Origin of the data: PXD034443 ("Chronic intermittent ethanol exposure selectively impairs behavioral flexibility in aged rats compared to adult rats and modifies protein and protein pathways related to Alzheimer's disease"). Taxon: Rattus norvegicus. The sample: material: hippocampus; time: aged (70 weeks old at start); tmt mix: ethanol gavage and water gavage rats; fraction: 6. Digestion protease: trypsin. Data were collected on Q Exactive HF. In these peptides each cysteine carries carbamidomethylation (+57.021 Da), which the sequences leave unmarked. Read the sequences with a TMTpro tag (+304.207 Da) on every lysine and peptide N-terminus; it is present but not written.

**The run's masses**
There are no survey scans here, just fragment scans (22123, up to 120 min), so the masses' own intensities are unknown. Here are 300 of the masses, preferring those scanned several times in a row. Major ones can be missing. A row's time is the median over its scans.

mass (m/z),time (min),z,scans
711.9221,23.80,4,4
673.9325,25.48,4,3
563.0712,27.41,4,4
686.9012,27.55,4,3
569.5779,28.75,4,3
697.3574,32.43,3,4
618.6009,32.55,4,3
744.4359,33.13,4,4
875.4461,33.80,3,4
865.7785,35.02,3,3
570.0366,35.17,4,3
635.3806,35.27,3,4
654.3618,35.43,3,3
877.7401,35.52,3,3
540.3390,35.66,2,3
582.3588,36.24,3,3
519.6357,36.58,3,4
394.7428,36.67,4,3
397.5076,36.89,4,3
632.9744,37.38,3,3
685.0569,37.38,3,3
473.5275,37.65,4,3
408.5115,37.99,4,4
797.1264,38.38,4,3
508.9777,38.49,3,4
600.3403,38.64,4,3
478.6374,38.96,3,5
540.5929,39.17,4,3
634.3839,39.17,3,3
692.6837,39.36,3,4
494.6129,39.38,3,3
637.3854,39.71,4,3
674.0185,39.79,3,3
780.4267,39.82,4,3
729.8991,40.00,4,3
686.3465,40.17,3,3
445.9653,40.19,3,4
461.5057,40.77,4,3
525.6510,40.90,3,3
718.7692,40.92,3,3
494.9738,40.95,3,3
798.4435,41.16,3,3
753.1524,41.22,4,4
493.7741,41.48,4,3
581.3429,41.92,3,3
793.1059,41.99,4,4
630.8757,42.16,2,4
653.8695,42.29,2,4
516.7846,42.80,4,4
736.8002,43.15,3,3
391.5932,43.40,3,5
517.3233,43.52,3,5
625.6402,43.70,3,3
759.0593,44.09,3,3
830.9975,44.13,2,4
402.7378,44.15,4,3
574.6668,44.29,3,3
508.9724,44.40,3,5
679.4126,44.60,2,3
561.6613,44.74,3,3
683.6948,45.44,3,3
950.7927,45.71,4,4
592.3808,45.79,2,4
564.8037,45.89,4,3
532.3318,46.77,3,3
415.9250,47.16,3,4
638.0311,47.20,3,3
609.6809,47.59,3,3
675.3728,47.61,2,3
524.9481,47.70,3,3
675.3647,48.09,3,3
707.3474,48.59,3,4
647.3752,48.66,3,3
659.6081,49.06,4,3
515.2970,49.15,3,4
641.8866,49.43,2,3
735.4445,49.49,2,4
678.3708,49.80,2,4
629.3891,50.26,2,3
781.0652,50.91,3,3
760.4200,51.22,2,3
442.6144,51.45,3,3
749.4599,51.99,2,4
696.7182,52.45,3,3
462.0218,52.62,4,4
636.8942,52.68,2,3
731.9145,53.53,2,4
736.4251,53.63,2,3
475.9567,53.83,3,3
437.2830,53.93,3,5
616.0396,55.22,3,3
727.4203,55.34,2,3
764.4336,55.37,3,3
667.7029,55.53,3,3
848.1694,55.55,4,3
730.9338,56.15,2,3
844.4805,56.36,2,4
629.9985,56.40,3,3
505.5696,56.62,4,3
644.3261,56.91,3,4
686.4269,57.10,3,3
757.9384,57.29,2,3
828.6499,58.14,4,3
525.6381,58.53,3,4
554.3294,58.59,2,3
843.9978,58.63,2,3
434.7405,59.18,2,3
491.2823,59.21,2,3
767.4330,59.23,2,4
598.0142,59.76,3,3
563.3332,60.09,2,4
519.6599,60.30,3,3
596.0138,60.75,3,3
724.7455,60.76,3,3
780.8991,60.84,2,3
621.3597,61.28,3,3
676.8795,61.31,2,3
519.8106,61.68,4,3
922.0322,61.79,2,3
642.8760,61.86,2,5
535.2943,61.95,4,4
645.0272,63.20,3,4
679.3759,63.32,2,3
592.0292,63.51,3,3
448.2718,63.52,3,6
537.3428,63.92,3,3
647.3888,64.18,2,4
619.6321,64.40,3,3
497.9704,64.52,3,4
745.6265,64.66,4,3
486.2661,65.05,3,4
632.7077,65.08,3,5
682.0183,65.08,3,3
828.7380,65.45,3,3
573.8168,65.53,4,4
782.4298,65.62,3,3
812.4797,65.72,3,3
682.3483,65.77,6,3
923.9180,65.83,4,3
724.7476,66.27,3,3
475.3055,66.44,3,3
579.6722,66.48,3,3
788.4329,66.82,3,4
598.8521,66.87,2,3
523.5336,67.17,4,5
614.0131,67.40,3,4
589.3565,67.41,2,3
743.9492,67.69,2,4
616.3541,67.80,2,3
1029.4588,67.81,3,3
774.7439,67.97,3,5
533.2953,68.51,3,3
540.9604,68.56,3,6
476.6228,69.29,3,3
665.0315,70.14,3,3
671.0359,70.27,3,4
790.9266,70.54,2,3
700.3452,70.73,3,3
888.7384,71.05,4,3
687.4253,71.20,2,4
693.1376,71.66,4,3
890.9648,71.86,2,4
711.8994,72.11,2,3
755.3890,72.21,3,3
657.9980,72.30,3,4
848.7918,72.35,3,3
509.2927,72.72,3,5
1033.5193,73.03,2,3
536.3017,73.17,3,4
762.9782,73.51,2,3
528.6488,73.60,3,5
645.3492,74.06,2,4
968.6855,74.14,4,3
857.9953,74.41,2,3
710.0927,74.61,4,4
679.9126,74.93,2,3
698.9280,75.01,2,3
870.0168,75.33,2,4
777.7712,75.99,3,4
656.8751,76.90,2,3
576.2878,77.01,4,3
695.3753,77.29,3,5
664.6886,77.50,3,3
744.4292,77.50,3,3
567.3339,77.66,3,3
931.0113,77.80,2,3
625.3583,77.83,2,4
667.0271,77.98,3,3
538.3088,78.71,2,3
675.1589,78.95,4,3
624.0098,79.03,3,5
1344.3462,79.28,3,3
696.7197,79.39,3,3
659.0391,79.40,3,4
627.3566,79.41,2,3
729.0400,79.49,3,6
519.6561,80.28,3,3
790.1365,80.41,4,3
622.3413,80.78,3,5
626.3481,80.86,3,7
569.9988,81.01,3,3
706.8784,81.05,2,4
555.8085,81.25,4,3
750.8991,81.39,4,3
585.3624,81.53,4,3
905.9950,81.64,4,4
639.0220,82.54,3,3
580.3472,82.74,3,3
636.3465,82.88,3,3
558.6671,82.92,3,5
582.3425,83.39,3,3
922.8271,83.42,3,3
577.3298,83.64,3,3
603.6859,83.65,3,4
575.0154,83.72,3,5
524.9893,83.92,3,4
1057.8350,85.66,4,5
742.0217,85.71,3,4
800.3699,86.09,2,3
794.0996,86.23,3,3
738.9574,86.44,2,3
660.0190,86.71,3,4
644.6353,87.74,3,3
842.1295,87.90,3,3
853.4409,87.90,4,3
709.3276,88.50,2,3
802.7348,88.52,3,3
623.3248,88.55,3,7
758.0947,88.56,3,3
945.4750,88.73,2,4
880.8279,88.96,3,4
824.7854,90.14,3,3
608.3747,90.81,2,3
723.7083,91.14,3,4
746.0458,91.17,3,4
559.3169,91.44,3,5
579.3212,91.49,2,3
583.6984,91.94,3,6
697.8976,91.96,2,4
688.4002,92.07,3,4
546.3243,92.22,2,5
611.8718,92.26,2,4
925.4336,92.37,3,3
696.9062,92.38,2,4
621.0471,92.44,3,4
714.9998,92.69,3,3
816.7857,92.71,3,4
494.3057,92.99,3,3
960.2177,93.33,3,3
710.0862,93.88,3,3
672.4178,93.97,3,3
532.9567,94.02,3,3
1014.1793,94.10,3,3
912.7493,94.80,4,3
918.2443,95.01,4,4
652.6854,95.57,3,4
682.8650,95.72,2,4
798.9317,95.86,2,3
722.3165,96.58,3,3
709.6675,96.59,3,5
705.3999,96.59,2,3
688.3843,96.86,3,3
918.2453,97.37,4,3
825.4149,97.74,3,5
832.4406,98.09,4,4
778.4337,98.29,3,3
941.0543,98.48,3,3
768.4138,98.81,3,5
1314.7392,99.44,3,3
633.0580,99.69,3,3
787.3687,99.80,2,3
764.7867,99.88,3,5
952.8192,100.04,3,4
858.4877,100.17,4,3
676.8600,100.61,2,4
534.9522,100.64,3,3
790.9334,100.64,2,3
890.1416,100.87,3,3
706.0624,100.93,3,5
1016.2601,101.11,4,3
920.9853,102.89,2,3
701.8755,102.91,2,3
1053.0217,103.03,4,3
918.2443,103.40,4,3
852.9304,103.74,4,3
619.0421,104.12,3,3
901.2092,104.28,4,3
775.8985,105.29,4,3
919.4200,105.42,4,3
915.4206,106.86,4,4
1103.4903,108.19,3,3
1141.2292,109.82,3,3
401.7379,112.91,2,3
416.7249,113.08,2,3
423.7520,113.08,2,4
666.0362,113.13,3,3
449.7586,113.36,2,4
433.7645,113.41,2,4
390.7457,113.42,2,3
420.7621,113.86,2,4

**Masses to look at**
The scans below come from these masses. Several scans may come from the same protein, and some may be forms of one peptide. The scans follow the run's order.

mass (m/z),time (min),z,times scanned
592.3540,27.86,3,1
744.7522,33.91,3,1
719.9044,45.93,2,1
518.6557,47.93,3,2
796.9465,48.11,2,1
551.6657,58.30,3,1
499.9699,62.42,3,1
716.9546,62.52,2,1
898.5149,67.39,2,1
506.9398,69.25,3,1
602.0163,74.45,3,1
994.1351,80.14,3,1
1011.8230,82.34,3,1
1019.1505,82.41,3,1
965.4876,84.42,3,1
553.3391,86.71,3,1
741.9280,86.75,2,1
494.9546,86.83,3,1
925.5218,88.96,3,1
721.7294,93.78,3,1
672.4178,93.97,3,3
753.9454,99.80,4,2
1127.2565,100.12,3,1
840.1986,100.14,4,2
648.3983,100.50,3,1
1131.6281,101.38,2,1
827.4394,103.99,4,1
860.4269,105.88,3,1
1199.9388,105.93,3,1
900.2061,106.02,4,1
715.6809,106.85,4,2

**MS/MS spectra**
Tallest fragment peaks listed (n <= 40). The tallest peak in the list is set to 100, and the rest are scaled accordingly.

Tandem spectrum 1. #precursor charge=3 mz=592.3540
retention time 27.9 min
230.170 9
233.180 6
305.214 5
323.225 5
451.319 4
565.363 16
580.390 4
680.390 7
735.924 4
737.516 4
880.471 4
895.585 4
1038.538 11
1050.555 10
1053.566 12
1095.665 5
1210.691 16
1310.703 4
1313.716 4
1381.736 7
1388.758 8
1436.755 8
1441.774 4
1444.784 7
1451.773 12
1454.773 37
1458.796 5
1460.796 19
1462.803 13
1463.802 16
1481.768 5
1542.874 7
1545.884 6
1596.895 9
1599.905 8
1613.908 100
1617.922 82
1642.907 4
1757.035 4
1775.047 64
Identified fragments:
451.319: y(1)+
565.363: y(3)+
680.390: y(4)+
880.471: y(6)+
1038.538: y(8)+
737.516: b(1)+
895.585: b(3)+
1095.665: b(5)+
1210.691: b(6)+
1775.047: parent+
305.214: tag ion
Sequences that fit:
* KGTAEDGGK, strong, 90%
From: B-cell receptor-associated protein (Bcap31, A0A0G2JXK2)

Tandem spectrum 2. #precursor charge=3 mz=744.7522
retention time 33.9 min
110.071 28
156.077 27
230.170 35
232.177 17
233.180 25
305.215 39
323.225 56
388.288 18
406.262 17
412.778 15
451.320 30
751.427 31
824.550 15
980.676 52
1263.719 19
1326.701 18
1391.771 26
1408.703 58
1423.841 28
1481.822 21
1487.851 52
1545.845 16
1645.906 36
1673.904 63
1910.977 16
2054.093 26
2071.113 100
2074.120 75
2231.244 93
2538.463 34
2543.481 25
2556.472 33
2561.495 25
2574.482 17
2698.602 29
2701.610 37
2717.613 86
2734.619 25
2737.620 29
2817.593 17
Identified fragments: no assignments
Sequences that fit: unidentified

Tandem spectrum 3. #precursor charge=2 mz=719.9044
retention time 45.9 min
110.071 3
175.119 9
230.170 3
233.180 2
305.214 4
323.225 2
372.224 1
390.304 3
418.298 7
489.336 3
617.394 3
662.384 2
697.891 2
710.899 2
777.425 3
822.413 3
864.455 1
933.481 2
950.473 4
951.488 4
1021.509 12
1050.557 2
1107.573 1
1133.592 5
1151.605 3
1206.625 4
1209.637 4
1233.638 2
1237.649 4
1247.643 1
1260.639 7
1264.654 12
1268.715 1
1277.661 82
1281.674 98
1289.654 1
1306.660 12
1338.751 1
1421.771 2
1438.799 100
Identified fragments:
175.119: y(1)+
662.384: y(6)+
822.413: y(7)+
950.473: y(8)+
1021.509: y(9)+
418.298: b(1)+
489.336: b(2)+
617.394: b(3)+
777.425: b(4)+
864.455: b(5)+
951.488: b(6)+
1050.557: b(7)+
1151.605: b(8)+
372.224: y(3)-NH3+
933.481: b(6)-H2O+
1133.592: b(8)-H2O+
390.304: a(1)+
710.899: parent-H2O++
1438.799: parent+
305.214: tag ion
Sequences that fit:
* LAQCSSVTIR, very strong, 99%
From: Diacylglycerol kinase gamma (Dgkg, P49620)

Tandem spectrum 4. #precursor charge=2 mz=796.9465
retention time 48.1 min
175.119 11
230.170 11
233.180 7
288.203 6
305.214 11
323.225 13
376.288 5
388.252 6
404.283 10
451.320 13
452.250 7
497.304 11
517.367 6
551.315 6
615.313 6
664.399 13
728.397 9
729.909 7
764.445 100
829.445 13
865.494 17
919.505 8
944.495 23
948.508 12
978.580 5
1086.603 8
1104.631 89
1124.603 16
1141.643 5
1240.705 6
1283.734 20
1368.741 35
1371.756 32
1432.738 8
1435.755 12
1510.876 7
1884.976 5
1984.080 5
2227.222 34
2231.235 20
Identified fragments:
451.320: y(1)+
764.445: y(4)+
865.494: y(5)+
978.580: y(6)+
1141.643: y(7)+
452.250: b(1)+
615.313: b(2)+
728.397: b(3)+
829.445: b(4)+
551.315: b(2)-CH4SO+
664.399: b(3)-CH4SO+
305.214: tag ion
Sequences that fit:
* M(+15.99)YLTPSEK, very strong, 99%
From: Cytoplasmic FMR1-interacting protein (Cyfip2, D3ZX82)

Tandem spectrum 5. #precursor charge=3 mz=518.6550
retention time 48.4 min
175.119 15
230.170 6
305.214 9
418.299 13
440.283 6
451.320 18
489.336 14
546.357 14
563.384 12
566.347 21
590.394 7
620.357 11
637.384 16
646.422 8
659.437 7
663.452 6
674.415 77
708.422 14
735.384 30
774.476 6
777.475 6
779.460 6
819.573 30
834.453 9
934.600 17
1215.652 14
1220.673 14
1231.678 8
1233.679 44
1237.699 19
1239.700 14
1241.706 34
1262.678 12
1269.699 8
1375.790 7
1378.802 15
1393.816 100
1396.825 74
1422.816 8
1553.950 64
Identified fragments:
175.119: y(1)+
819.573: y(4)+
934.600: y(5)+
620.357: b(3)+
735.384: b(4)+
834.453: b(5)+
590.394: y(2)-NH3+
777.475: parent++
1553.950: parent+
305.214: tag ion
Sequences that fit:
* SIDDVIKR, strong, 90%
From: Aldehyde dehydrogenase 1A1 (Aldh1a1, P51647)

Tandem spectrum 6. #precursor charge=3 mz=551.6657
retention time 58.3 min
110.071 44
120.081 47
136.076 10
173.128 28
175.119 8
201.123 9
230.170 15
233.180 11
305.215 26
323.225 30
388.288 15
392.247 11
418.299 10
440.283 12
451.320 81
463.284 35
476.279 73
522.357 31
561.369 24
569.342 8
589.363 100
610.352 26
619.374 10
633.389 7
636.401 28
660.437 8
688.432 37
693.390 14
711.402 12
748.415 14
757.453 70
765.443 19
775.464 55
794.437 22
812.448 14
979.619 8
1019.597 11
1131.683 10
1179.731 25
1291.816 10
Identified fragments:
451.320: y(1)+
522.357: y(2)+
636.401: y(3)+
765.443: y(4)+
476.279: b(2)+
589.363: b(3)+
688.432: b(4)+
775.464: b(5)+
619.374: y(3)-NH3+
748.415: y(4)-NH3+
757.453: b(5)-H2O+
561.369: a(3)+
660.437: a(4)+
173.128: int. SI-CO
201.123: int. SI
305.215: tag ion
Sequences that fit:
* GNLVSIENAK, very strong, 99%
From: Macrophage mannose receptor 1 (Mrc1, D3ZD31)

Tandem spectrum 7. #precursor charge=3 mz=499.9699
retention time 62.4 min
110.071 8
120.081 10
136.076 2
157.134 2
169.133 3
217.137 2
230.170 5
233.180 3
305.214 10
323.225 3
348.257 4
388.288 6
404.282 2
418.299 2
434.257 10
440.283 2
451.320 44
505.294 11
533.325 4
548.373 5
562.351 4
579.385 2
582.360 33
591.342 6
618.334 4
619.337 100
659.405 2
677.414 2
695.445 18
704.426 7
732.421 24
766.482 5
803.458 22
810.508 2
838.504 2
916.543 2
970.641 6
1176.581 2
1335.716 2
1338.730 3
Identified fragments:
451.320: y(1)+
582.360: y(2)+
695.445: y(3)+
766.482: y(4)+
440.283: y(5)++
434.257: b(1)+
505.294: b(2)+
619.337: b(3)+
732.421: b(4)+
803.458: b(5)+
916.543: b(6)+
591.342: a(3)+
704.426: a(4)+
305.214: tag ion
Sequences that fit:
* EANIALMK, very strong, 99%
From: Glutathione S-transferase A6 (Gsta6, Q6AXY0)

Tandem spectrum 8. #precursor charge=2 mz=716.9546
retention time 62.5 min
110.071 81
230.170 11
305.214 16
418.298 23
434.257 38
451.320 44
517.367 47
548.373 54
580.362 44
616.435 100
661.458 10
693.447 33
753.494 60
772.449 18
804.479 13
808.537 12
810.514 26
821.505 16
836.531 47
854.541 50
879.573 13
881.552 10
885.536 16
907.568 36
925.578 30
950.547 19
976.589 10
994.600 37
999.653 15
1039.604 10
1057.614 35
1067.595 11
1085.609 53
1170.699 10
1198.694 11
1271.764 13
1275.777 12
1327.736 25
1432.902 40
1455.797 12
Identified fragments:
451.320: y(1)+
548.373: y(2)+
661.458: y(3)+
999.653: y(6)+
434.257: b(1)+
772.449: b(4)+
885.536: b(5)+
1432.902: parent+
305.214: tag ion
Sequences that fit:
* EPIQLPK, strong, 95%
From: Kalirin (Kalrn, P97924)
Apparently also in the isolation window: IVVHTACIEQLEK, charge 3, m/z 716.75; its peaks: b(2)+ 517.367, y(2)+ 580.362, b(3)+ 616.435, y(3)+ 693.447, b(4)+ 753.494, y(4)+ 821.505, b(5)+ 854.541, b(6)+ 925.578, y(5)+ 950.547, b(7)+ 1085.609, b(8)+ 1198.694, b(9)+ 1327.736, b(10)+ 1455.797

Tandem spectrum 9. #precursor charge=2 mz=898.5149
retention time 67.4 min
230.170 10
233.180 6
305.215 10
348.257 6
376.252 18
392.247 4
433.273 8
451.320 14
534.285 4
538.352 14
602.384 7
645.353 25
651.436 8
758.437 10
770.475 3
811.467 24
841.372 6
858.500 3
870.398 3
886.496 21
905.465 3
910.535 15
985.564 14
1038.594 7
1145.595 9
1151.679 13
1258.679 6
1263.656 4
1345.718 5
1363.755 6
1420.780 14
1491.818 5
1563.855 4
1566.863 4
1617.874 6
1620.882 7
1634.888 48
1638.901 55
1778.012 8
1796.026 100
Identified fragments:
451.320: y(1)+
538.352: y(2)+
651.436: y(3)+
811.467: y(4)+
910.535: y(5)+
1038.594: y(6)+
1151.679: y(7)+
1363.755: y(9)+
1420.780: y(10)+
376.252: b(1)+
433.273: b(2)+
645.353: b(4)+
758.437: b(5)+
886.496: b(6)+
985.564: b(7)+
1145.595: b(8)+
1258.679: b(9)+
1345.718: b(10)+
348.257: a(1)+
858.500: a(6)+
1796.026: parent+
305.215: tag ion
Sequences that fit:
* AGPDLQVCLSK, very strong, 99%
From: Glypican 5 (Gpc5, A0ABK0LRH5)

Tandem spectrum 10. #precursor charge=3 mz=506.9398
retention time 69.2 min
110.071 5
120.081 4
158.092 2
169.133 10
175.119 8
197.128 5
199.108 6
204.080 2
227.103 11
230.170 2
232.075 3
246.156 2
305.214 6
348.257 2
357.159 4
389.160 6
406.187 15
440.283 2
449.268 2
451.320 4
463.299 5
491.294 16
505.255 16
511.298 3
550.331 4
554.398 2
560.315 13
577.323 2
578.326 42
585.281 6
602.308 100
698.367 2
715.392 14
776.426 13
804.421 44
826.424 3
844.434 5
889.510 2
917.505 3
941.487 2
Identified fragments:
175.119: y(1)+
246.156: y(2)+
406.187: y(3)+
505.255: y(4)+
602.308: y(5)+
715.392: y(6)+
844.434: y(7)+
941.487: y(8)+
491.294: b(1)+
578.326: b(2)+
804.421: b(4)+
917.505: b(5)+
158.092: y(1)-NH3+
389.160: y(3)-NH3+
585.281: y(5)-NH3+
698.367: y(6)-NH3+
826.424: y(7)-H2O+
560.315: b(2)-H2O+
463.299: a(1)+
550.331: a(2)+
776.426: a(4)+
889.510: a(5)+
169.133: int. PV-CO
197.128: int. PV
199.108: int. PE-CO
204.080: int. CA-CO
227.103: int. PE
232.075: int. CA
357.159: int. PVC
305.214: tag ion
Sequences that fit:
* WSPELPVCAR, very strong, 99%
From: Beta-2-glycoprotein 1 (Apoh, A6HK92)

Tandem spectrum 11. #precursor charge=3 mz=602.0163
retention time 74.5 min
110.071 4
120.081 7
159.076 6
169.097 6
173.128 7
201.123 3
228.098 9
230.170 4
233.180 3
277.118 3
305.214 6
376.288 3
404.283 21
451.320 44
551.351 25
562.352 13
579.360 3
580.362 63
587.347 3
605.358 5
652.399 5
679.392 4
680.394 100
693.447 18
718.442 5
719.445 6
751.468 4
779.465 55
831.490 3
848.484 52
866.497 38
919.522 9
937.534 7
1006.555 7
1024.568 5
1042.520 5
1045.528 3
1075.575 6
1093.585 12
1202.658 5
Identified fragments:
451.320: y(1)+
580.362: y(2)+
693.447: y(3)+
404.283: b(1)+
551.351: b(2)+
680.394: b(3)+
779.465: b(4)+
866.497: b(5)+
937.534: b(6)+
1024.568: b(7)+
562.352: y(2)-H2O+
848.484: b(5)-H2O+
919.522: b(6)-H2O+
1006.555: b(7)-H2O+
1093.585: b(8)-H2O+
376.288: a(1)+
652.399: a(3)+
751.468: a(4)+
159.076: int. SA
173.128: int. SL-CO
201.123: int. SL
277.118: int. FE
120.081: immonium F
305.214: tag ion
Sequences that fit:
* VFEVSASSLEK, very strong, 99%
From: Leucine--tRNA ligase, cytoplasmic (Lars1, Q5PPJ6)

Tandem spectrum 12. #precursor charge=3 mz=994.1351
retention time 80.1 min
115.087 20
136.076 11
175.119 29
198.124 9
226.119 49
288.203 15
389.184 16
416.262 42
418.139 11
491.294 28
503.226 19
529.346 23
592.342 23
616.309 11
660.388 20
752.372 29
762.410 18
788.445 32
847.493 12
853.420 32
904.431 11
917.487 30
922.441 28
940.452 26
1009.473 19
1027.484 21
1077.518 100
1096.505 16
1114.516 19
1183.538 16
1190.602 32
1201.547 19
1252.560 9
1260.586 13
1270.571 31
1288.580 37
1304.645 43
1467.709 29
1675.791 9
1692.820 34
Identified fragments:
175.119: y(1)+
288.203: y(2)+
416.262: y(3)+
529.346: y(4)+
660.388: y(5)+
788.445: y(6)+
917.487: y(7)+
1077.518: y(8)+
1190.602: y(9)+
1304.645: y(10)+
1467.709: y(11)+
1692.820: y(13)+
491.294: b(1)+
592.342: b(2)+
752.372: b(3)+
853.420: b(4)+
940.452: b(5)+
1027.484: b(6)+
1114.516: b(7)+
1201.547: b(8)+
1288.580: b(9)+
1675.791: y(13)-NH3+
922.441: b(5)-H2O+
1009.473: b(6)-H2O+
1096.505: b(7)-H2O+
1183.538: b(8)-H2O+
1270.571: b(9)-H2O+
1260.586: a(9)+
198.124: int. PQ-CO
226.119: int. PQ
389.184: int. PQY
418.139: int. CEQ
503.226: int. PQYN
616.309: int. PQYNI
136.076: immonium Y
Sequences that fit:
* WTCTSSSSSPQYNICEQMIQIR, very strong, 99%
From: a variant or close relative of Cytoplasmic FMR1-interacting protein (Cyfip2, D3ZX82)

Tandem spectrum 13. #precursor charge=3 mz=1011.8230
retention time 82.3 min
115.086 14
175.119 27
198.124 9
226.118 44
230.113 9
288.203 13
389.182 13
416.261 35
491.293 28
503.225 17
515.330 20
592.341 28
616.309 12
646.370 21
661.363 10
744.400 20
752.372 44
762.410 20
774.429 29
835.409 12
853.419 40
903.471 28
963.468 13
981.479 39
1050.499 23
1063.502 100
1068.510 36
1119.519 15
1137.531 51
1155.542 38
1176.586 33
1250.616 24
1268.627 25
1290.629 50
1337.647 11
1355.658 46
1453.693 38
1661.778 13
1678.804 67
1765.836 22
Identified fragments:
175.119: y(1)+
288.203: y(2)+
416.261: y(3)+
515.330: y(4)+
646.370: y(5)+
774.429: y(6)+
903.471: y(7)+
1063.502: y(8)+
1176.586: y(9)+
1290.629: y(10)+
1453.693: y(11)+
1678.804: y(13)+
1765.836: y(14)+
491.293: b(1)+
592.341: b(2)+
752.372: b(3)+
853.419: b(4)+
981.479: b(5)+
1068.510: b(6)+
1155.542: b(7)+
1268.627: b(8)+
1355.658: b(9)+
1661.778: y(13)-NH3+
835.409: b(4)-H2O+
963.468: b(5)-H2O+
1050.499: b(6)-H2O+
1137.531: b(7)-H2O+
1250.616: b(8)-H2O+
1337.647: b(9)-H2O+
198.124: int. PQ-CO
226.118: int. PQ
230.113: int. TQ
389.182: int. PQY
503.225: int. PQYN
616.309: int. PQYNI
Sequences that fit:
* WTCTQSSISPQYNICEQMVQIR, very strong, 99%
From: Cytoplasmic FMR1-interacting protein (Cyfip2, D3ZX82)

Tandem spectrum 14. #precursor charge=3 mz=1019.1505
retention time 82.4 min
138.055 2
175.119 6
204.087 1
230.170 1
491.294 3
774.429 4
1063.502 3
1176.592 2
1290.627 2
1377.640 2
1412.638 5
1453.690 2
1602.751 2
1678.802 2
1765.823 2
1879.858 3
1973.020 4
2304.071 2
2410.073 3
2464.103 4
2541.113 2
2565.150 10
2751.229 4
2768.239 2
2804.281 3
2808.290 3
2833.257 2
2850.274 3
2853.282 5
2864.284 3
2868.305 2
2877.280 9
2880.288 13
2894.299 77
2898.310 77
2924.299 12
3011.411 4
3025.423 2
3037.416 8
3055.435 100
Identified fragments: no assignments
Sequences that fit: no confident match

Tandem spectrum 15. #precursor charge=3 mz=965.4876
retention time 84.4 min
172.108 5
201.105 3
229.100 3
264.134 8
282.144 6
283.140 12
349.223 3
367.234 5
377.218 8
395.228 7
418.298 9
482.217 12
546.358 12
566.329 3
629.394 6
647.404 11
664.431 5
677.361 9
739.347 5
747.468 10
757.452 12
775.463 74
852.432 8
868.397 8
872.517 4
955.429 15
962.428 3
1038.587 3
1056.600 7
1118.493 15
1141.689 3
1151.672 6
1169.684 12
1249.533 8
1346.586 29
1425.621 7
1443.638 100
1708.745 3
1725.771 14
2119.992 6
Identified fragments:
482.217: y(3)+
868.397: y(7)+
955.429: y(8)+
1118.493: y(9)+
1249.533: y(10)+
1346.586: y(11)+
1443.638: y(12)+
1725.771: y(15)+
2119.992: y(19)+
418.298: b(1)+
546.358: b(2)+
647.404: b(3)+
775.463: b(4)+
872.517: b(5)+
1056.600: b(7)+
1169.684: b(8)+
1425.621: y(12)-H2O+
1708.745: y(15)-NH3+
629.394: b(3)-H2O+
757.452: b(4)-H2O+
1038.587: b(7)-H2O+
1151.672: b(8)-H2O+
747.468: a(4)+
1141.689: a(8)+
201.105: int. PM-CO
229.100: int. PM
264.134: int. PPS-H2O
282.144: int. PPS
283.140: int. PGQ
395.228: int. PPSL
Sequences that fit:
* LQTQPPSLPGQPPMYSGTIDCFR, very strong, 99%
From: Mitochondrial carnitine/acylcarnitine carrier protein (Slc25a20, P97521)

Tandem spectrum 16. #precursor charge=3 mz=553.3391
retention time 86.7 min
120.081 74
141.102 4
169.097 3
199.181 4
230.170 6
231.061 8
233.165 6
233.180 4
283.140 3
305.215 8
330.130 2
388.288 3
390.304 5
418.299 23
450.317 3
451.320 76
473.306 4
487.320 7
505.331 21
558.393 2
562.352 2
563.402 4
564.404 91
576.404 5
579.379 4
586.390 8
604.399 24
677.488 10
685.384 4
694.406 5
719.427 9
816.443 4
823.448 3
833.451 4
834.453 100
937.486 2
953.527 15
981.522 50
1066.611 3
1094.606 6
Identified fragments:
451.320: y(1)+
564.404: y(2)+
677.488: y(3)+
418.299: b(1)+
505.331: b(2)+
604.399: b(3)+
719.427: b(4)+
834.453: b(5)+
981.522: b(6)+
1094.606: b(7)+
487.320: b(2)-H2O+
586.390: b(3)-H2O+
816.443: b(5)-H2O+
390.304: a(1)+
576.404: a(3)+
953.527: a(6)+
1066.611: a(7)+
231.061: int. N(+0.98)D
330.130: int. VN(+0.98)D
120.081: immonium F
305.215: tag ion
Sequences that fit:
* ISVN(+0.98)DFIIK, very strong, 99%
From: Dihydrolipoyllysine-residue acetyltransferase component of pyruvate dehydrogenase complex, mitochondrial (Dlat, P08461)

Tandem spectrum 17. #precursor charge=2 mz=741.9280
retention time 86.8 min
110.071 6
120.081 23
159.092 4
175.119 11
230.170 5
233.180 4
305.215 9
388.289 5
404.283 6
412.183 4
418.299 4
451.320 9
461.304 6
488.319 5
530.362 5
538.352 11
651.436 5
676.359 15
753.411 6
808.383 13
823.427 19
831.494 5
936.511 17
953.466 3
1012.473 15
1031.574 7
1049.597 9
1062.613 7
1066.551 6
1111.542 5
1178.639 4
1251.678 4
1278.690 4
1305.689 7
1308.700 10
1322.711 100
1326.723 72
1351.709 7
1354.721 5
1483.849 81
Identified fragments:
175.119: y(1)+
488.319: y(4)+
831.494: y(7)+
1031.574: y(9)+
753.411: b(4)+
120.081: immonium F
305.215: tag ion
Sequences that fit:
* FAETIETVLR, strong, 90%
From: Autophagy related 2B (Atg2b, F1MAF8)

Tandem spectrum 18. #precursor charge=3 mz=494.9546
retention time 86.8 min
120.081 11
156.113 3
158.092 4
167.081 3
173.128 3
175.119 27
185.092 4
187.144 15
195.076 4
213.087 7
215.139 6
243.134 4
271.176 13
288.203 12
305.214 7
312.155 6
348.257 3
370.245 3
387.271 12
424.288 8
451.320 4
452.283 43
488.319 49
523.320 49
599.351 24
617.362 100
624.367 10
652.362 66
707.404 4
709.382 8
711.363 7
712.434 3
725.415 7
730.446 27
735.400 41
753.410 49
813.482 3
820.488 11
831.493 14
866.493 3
The same neutral mass as scan 17, at another charge and at about the same time. Recurring here: scan 17's b(4)+, y(1)+, y(4)+ and y(7)+.
Identified fragments:
175.119: y(1)+
288.203: y(2)+
387.271: y(3)+
488.319: y(4)+
617.362: y(5)+
730.446: y(6)+
831.493: y(7)+
452.283: b(1)+
523.320: b(2)+
652.362: b(3)+
753.410: b(4)+
866.493: b(5)+
158.092: y(1)-NH3+
271.176: y(2)-NH3+
370.245: y(3)-NH3+
599.351: y(5)-H2O+
712.434: y(6)-H2O+
813.482: y(7)-H2O+
735.400: b(4)-H2O+
424.288: a(1)+
624.367: a(3)+
725.415: a(4)+
187.144: int. TI-CO
215.139: int. TI
243.134: int. IE
120.081: immonium F
305.214: tag ion
Sequences that fit:
* FAETIETVLR, very strong, 99%
From: Autophagy related 2B (Atg2b, F1MAF8)

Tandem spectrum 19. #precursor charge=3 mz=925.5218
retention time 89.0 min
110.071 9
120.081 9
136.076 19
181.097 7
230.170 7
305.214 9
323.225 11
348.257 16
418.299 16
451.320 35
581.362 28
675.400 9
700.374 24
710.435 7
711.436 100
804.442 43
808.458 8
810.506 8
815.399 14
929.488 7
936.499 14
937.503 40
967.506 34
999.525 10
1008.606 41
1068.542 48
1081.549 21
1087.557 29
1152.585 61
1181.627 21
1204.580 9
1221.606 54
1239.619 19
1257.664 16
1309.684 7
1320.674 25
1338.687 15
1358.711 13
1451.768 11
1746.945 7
Identified fragments:
451.320: y(1)+
711.436: y(3)+
810.506: y(4)+
1008.606: y(6)+
418.299: b(1)+
675.400: b(3)+
804.442: b(4)+
967.506: b(5)+
1081.549: b(6)+
1152.585: b(7)+
1239.619: b(8)+
1338.687: b(9)+
1451.768: b(10)+
1221.606: b(8)-H2O+
1320.674: b(9)-H2O+
136.076: immonium Y
305.214: tag ion
Sequences that fit:
* LEQEYNASVILTTPTVPYK, very strong, 99%
From: Similar to expressed sequence AA407526 isoform a (Predicted) (Guf1, A6JD91)

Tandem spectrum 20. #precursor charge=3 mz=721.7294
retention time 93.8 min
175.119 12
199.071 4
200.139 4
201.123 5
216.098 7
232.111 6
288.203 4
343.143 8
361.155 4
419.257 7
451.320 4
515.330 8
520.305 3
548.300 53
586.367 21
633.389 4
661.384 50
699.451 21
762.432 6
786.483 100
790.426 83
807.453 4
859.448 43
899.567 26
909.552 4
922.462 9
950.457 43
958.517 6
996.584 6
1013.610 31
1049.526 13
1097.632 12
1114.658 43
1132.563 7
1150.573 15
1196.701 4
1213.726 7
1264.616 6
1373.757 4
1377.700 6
Identified fragments:
175.119: y(1)+
288.203: y(2)+
515.330: y(4)+
586.367: y(5)+
699.451: y(6)+
786.483: y(7)+
899.567: y(8)+
1013.610: y(9)+
1114.658: y(10)+
1213.726: y(11)+
1373.757: y(12)+
419.257: b(1)+
548.300: b(2)+
661.384: b(3)+
790.426: b(4)+
950.457: b(5)+
1049.526: b(6)+
1150.573: b(7)+
1264.616: b(8)+
1377.700: b(9)+
996.584: y(9)-NH3+
1097.632: y(10)-NH3+
1196.701: y(11)-NH3+
1132.563: b(7)-H2O+
520.305: a(2)+
633.389: a(3)+
762.432: a(4)+
922.462: a(5)+
201.123: int. VT
216.098: int. TN
343.143: int. CVT-H2O
361.155: int. CVT
Sequences that fit:
* NELECVTNISLANIIR, very strong, 99%
From: Actin-binding protein WASF1 (Wasf1, Q5BJU7)

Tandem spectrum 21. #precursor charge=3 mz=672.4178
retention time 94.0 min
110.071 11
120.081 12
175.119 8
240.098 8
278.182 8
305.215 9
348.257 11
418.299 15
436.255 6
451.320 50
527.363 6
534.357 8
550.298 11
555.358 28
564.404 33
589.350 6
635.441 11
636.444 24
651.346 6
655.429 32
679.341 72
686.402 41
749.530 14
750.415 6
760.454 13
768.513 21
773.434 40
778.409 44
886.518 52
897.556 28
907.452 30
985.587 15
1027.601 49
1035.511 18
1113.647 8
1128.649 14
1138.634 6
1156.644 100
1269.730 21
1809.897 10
Identified fragments:
451.320: y(1)+
564.404: y(2)+
635.441: y(3)+
418.299: b(1)+
555.358: b(2)+
278.182: b(2)++
527.363: a(2)+
110.071: immonium H
305.215: tag ion
Sequences that fit:
* LHVLEEELLALK, strong, 90%
From: 3-hydroxyisobutyryl-CoA hydrolase, mitochondrial (Hibch, Q5XIE6)

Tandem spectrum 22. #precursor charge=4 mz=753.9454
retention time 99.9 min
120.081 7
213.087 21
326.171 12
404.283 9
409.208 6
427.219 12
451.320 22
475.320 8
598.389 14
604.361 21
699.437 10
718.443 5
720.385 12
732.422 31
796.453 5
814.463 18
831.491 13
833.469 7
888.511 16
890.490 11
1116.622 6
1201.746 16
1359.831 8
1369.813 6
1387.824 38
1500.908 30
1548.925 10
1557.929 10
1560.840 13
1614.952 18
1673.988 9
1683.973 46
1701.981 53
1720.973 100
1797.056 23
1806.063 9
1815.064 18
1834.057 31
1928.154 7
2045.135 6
Identified fragments: no assignments
Sequences that fit: unidentified

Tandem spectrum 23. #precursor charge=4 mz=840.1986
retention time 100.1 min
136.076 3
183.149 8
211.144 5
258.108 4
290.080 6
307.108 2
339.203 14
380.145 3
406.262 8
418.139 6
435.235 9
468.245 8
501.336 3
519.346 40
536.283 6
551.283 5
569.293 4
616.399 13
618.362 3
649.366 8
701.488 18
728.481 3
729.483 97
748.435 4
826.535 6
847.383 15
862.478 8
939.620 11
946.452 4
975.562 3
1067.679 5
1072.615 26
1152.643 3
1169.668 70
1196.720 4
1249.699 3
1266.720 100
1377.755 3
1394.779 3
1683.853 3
Identified fragments:
435.235: y(3)+
536.283: y(4)+
649.366: y(5)+
748.435: y(6)+
862.478: y(7)+
975.562: y(8)+
1072.615: y(9)+
1169.668: y(10)+
1266.720: y(11)+
1394.779: y(12)+
1683.853: y(14)+
406.262: b(1)+
519.346: b(2)+
616.399: b(3)+
729.483: b(4)+
826.535: b(5)+
939.620: b(6)+
1067.679: b(7)+
1196.720: b(8)+
1152.643: y(10)-NH3+
1249.699: y(11)-NH3+
1377.755: y(12)-NH3+
501.336: b(2)-H2O+
701.488: a(4)+
183.149: int. LP-CO
211.144: int. LP
258.108: int. QE
290.080: int. CE
339.203: int. PLQ
380.145: int. TYD
418.139: int. CEQ
468.245: int. PLQE
569.293: int. PLQET
618.362: int. PPPLNV
136.076: immonium Y
Sequences that fit:
* TLPIPLQETYDVCEQPPPLNVLTPYR, very strong, 99%
From: Actin-binding protein WASF1 (Wasf1, Q5BJU7)

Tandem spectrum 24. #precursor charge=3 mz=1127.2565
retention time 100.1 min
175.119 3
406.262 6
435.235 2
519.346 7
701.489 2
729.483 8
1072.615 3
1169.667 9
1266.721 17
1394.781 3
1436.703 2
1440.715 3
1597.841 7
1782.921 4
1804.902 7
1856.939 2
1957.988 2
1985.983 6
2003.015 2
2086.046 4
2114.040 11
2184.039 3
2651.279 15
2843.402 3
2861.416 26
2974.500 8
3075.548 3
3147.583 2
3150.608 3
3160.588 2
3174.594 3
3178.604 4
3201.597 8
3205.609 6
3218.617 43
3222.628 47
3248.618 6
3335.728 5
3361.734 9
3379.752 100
Identified fragments:
175.119: y(1)+
435.235: y(3)+
1072.615: y(9)+
1169.667: y(10)+
1266.721: y(11)+
1394.781: y(12)+
1782.921: y(15)+
2184.039: y(18)+
2651.279: y(22)+
2861.416: y(24)+
2974.500: y(25)+
406.262: b(1)+
519.346: b(2)+
729.483: b(4)+
1597.841: b(11)+
1856.939: b(13)+
1985.983: b(14)+
2114.040: b(15)+
2843.402: y(24)-H2O+
701.489: a(4)+
1957.988: a(14)+
2086.046: a(15)+
3379.752: parent+
Sequences that fit:
* TLPIPLQETYDVCEQPPPLNVLTPYR + a sodium ion in place of a proton (+21.982 Da) (site open), weak, 40%
* other, weak, 60%
From: Actin-binding protein WASF1 (Wasf1, Q5BJU7), if the peptide is right

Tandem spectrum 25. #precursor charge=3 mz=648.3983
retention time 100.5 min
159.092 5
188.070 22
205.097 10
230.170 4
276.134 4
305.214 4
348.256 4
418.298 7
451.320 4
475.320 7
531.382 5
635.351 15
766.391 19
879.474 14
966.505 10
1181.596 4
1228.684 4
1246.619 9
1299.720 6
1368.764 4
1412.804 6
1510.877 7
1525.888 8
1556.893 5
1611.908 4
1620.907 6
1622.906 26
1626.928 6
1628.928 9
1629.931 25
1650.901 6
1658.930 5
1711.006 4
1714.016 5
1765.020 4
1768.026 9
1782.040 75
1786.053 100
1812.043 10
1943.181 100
Identified fragments:
451.320: y(1)+
1228.684: y(9)+
1299.720: y(10)+
1412.804: y(11)+
1525.888: y(12)+
418.298: b(1)+
531.382: b(2)+
1943.181: parent+
305.214: tag ion
Sequences that fit:
* LLLATIEAINGGK + a sodium ion in place of a proton (+21.982 Da) (site open), weak, 40%
* other, weak, 60%
From: Aldehyde dehydrogenase 1A1 (Aldh1a1, P51647), if the peptide is right

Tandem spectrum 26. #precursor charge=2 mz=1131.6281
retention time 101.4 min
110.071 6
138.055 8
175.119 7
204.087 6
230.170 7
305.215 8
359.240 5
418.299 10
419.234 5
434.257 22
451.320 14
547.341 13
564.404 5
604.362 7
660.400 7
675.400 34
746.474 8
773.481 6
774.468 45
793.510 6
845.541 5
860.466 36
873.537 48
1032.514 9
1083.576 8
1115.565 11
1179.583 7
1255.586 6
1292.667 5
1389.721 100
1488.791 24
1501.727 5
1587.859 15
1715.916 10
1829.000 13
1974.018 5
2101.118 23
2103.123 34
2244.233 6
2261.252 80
Identified fragments:
175.119: y(1)+
359.240: y(3)+
860.466: y(7)+
1032.514: y(9)+
1179.583: y(10)+
1292.667: y(11)+
1389.721: y(12)+
1488.791: y(13)+
1587.859: y(14)+
1715.916: y(15)+
1829.000: y(16)+
434.257: b(1)+
547.341: b(2)+
675.400: b(3)+
774.468: b(4)+
873.537: b(5)+
746.474: a(4)+
845.541: a(5)+
305.215: tag ion
Sequences that fit:
* Q(+0.98)LQVVPLFGDMQIELAR, very strong, 99%
From: Cytoplasmic FMR1-interacting protein (Cyfip2, D3ZX82)

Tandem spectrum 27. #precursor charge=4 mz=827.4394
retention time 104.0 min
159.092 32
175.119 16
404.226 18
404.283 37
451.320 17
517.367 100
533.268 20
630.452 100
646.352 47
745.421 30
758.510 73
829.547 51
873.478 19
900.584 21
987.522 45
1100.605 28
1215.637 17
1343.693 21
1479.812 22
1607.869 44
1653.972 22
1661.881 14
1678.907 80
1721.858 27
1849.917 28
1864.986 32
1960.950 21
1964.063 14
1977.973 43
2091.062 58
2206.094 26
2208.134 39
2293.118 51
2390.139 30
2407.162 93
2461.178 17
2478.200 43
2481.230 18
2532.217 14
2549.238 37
Identified fragments: no assignments
Sequences that fit: unknown

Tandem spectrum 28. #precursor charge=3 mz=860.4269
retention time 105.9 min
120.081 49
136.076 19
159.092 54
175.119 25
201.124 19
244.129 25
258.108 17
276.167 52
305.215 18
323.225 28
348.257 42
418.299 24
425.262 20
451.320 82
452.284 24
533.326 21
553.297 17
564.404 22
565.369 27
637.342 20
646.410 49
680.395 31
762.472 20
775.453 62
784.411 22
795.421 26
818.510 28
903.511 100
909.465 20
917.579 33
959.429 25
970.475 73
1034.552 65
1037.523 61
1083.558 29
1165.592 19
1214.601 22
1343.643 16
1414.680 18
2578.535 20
Identified fragments:
175.119: y(1)+
425.262: y(3)+
637.342: y(5)+
784.411: y(6)+
970.475: y(8)+
1083.558: y(9)+
1214.601: y(10)+
1343.643: y(11)+
1414.680: y(12)+
533.326: b(2)+
646.410: b(3)+
775.453: b(4)+
903.511: b(5)+
1034.552: b(6)+
1165.592: b(7)+
258.108: int. EQ
120.081: immonium F
305.215: tag ion
Sequences that fit:
* DLLEQMMAEMIGEFPDLHR, strong, 95%
From: TraB domain containing (Trabd, A0ABK0M1Y9)

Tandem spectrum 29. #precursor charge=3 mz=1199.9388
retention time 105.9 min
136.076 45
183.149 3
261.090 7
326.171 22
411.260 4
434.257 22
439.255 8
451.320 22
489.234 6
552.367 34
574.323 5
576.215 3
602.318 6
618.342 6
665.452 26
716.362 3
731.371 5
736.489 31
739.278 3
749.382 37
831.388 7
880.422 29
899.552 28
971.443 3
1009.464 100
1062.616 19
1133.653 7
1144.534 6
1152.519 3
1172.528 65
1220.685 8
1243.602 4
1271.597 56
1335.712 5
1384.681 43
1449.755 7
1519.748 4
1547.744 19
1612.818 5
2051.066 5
Identified fragments:
451.320: y(1)+
552.367: y(2)+
665.452: y(3)+
736.489: y(4)+
899.552: y(5)+
1062.616: y(6)+
1133.653: y(7)+
1220.685: y(8)+
1335.712: y(9)+
1449.755: y(10)+
1612.818: y(11)+
2051.066: y(15)+
434.257: b(1)+
618.342: b(3)+
749.382: b(4)+
880.422: b(5)+
1009.464: b(6)+
1172.528: b(7)+
1271.597: b(8)+
1384.681: b(9)+
1547.744: b(10)+
731.371: b(4)-H2O+
1144.534: a(7)+
1243.602: a(8)+
1519.748: a(10)+
261.090: int. ME
326.171: int. PLD
439.255: int. PLDL
489.234: int. YPLD
576.215: int. PSMME
602.318: int. PLDLY
716.362: int. PLDLYN
739.278: int. PSMMEY
136.076: immonium Y
Sequences that fit:
* EPSMMEYVLYPLDLYNDSAYYALTK, very strong, 99%
From: Cytoplasmic FMR1-interacting protein (Cyfip2, D3ZX82)

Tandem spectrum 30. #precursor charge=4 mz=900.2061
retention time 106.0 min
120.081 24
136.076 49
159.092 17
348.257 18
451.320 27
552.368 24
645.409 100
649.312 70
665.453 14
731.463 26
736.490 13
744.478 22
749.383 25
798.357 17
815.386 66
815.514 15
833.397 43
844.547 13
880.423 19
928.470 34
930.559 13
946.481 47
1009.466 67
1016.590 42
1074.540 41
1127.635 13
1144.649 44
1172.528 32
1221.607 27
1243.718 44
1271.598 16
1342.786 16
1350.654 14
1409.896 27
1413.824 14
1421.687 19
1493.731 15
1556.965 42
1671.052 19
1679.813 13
Same neutral mass as scan 29, in a different charge state and at about the same time. Shared peaks include scan 29's b(5)+, b(6)+, b(7)+, b(8)+, y(1)+, y(2)+, y(3)+ and y(4)+.
Identified fragments:
451.320: y(1)+
552.368: y(2)+
665.453: y(3)+
736.490: y(4)+
749.383: b(4)+
880.423: b(5)+
1009.466: b(6)+
1172.528: b(7)+
1271.598: b(8)+
136.076: immonium Y
Sequences that fit:
* EPSMMEYVLYPLDLYNDSAYYALTK, strong, 90%
From: Cytoplasmic FMR1-interacting protein (Cyfip2, D3ZX82)

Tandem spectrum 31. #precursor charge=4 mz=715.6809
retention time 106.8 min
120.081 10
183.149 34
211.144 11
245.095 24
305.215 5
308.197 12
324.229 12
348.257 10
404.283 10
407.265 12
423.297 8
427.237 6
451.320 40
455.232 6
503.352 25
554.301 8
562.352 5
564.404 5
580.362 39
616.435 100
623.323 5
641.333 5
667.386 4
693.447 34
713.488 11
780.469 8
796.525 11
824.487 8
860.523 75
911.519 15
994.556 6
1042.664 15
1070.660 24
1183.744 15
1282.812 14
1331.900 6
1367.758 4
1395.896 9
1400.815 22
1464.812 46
Identified fragments:
451.320: y(1)+
580.362: y(2)+
693.447: y(3)+
824.487: y(4)+
911.519: y(5)+
1367.758: y(9)+
1464.812: y(10)+
404.283: b(1)+
503.352: b(2)+
616.435: b(3)+
713.488: b(4)+
860.523: b(5)+
1070.660: b(7)+
1183.744: b(8)+
1282.812: b(9)+
1395.896: b(10)+
562.352: y(2)-H2O+
994.556: y(6)-CH4SO+
1400.815: y(10)-CH4SO+
796.525: b(5)-CH4SO+
1331.900: b(10)-CH4SO+
1042.664: a(7)+
183.149: int. LP-CO
211.144: int. LP
245.095: int. PM(+15.99)
308.197: int. LPP
324.229: int. PIL
407.265: int. VLPP
423.297: int. PILV
455.232: int. LPM(+15.99)P
554.301: int. PPIVM(+15.99)
641.333: int. PPIVM(+15.99)S
667.386: int. PM(+15.99)PILV
305.215: tag ion
Sequences that fit:
* VVLPM(+15.99)PILVLPPIVM(+15.99)SMLEK, very strong, 99%
From: Sideroflexin-5 (Sfxn5, Q8CFD0)

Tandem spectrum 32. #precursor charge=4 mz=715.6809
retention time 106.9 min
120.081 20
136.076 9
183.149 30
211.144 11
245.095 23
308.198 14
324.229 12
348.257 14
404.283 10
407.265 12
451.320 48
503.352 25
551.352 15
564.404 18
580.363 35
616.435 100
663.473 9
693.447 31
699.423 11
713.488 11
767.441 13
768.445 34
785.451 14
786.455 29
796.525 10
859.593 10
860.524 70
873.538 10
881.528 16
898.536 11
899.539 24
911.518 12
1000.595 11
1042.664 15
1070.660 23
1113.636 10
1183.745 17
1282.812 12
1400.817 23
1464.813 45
Same precursor as scan 31 and at about the same time. The peaks in common include that scan's b(7)+, b(8)+, b(9)+, y(1)+, y(2)+, y(3)+, y(5)+ and y(10)+.
Identified fragments:
451.320: y(1)+
580.363: y(2)+
693.447: y(3)+
911.518: y(5)+
1464.813: y(10)+
1000.595: y(15)++
404.283: b(1)+
503.352: b(2)+
616.435: b(3)+
713.488: b(4)+
860.524: b(5)+
1070.660: b(7)+
1183.745: b(8)+
1282.812: b(9)+
1400.817: y(10)-CH4SO+
1113.636: y(17)-H2O++
796.525: b(5)-CH4SO+
1042.664: a(7)+
183.149: int. LP-CO
211.144: int. LP
245.095: int. PM(+15.99)
308.198: int. LPP
324.229: int. PIL
407.265: int. VLPP
Sequences that fit:
* VVLPM(+15.99)PILVLPPIVM(+15.99)SMLEK, strong, 95%
From: Sideroflexin-5 (Sfxn5, Q8CFD0)

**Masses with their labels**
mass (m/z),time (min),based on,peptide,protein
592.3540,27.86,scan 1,KGTAEDGGK,Bcap31
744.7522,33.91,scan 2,unassigned,-
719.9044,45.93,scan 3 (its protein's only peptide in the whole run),LAQCSSVTIR,Dgkg (rests on one peptide)
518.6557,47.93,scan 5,SIDDVIKR,Aldh1a1
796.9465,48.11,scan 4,M(+15.99)YLTPSEK,Cyfip2
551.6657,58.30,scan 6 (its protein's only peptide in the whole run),GNLVSIENAK,Mrc1 (rests on one peptide)
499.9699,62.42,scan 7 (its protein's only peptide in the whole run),EANIALMK,Gsta6 (rests on one peptide)
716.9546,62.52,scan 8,EPIQLPK,Kalrn
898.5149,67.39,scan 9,AGPDLQVCLSK,Gpc5
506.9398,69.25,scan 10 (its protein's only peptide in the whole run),WSPELPVCAR,Apoh (rests on one peptide)
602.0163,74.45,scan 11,VFEVSASSLEK,Lars1
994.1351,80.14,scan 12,WTCTSSSSSPQYNICEQMIQIR,a variant or close relative of Cyfip2
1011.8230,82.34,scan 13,WTCTQSSISPQYNICEQMVQIR,Cyfip2
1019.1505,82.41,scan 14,unassigned,-
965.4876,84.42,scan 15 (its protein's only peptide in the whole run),LQTQPPSLPGQPPMYSGTIDCFR,Slc25a20 (rests on one peptide)
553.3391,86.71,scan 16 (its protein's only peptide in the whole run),ISVN(+0.98)DFIIK,Dlat (rests on one peptide)
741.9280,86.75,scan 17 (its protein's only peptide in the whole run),FAETIETVLR,Atg2b (rests on one peptide)
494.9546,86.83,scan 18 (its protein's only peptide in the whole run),FAETIETVLR,Atg2b (rests on one peptide)
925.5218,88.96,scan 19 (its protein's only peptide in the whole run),LEQEYNASVILTTPTVPYK,Guf1 (rests on one peptide)
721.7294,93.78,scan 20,NELECVTNISLANIIR,Wasf1
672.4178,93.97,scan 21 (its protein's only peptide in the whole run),LHVLEEELLALK,Hibch (rests on one peptide)
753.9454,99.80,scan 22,unassigned,-
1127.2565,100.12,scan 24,"TLPIPLQETYDVCEQPPPLNVLTPYR and a sodium ion in place of a proton (+21.982 Da), position not fixed by the fragments (only a guess)","Wasf1, if the peptide is right"
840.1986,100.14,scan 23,TLPIPLQETYDVCEQPPPLNVLTPYR,Wasf1
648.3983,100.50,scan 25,"LLLATIEAINGGK and a sodium ion in place of a proton (+21.982 Da), position not fixed by the fragments (only a guess)","Aldh1a1, if the peptide is right"
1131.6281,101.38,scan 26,Q(+0.98)LQVVPLFGDMQIELAR,Cyfip2
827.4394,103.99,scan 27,unassigned,-
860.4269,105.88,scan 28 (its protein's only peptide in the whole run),DLLEQMMAEMIGEFPDLHR,Trabd (rests on one peptide)
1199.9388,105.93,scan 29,EPSMMEYVLYPLDLYNDSAYYALTK,Cyfip2
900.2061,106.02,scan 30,EPSMMEYVLYPLDLYNDSAYYALTK,Cyfip2
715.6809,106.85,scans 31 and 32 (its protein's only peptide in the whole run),VVLPM(+15.99)PILVLPPIVM(+15.99)SMLEK,Sfxn5 (rests on one peptide)

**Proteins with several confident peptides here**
- Scans 4, 12, 13, 26, 29 and 30: 5 peptides of Cytoplasmic FMR1-interacting protein (Cyfip2, D3ZX82) or of its close relatives.
- Scans 20 and 23: 2 peptides of Actin-binding protein WASF1 (Wasf1, Q5BJU7). These scans cover residues 24-39 and 116-141 of its 559 residues. Scan 24 may belong here too.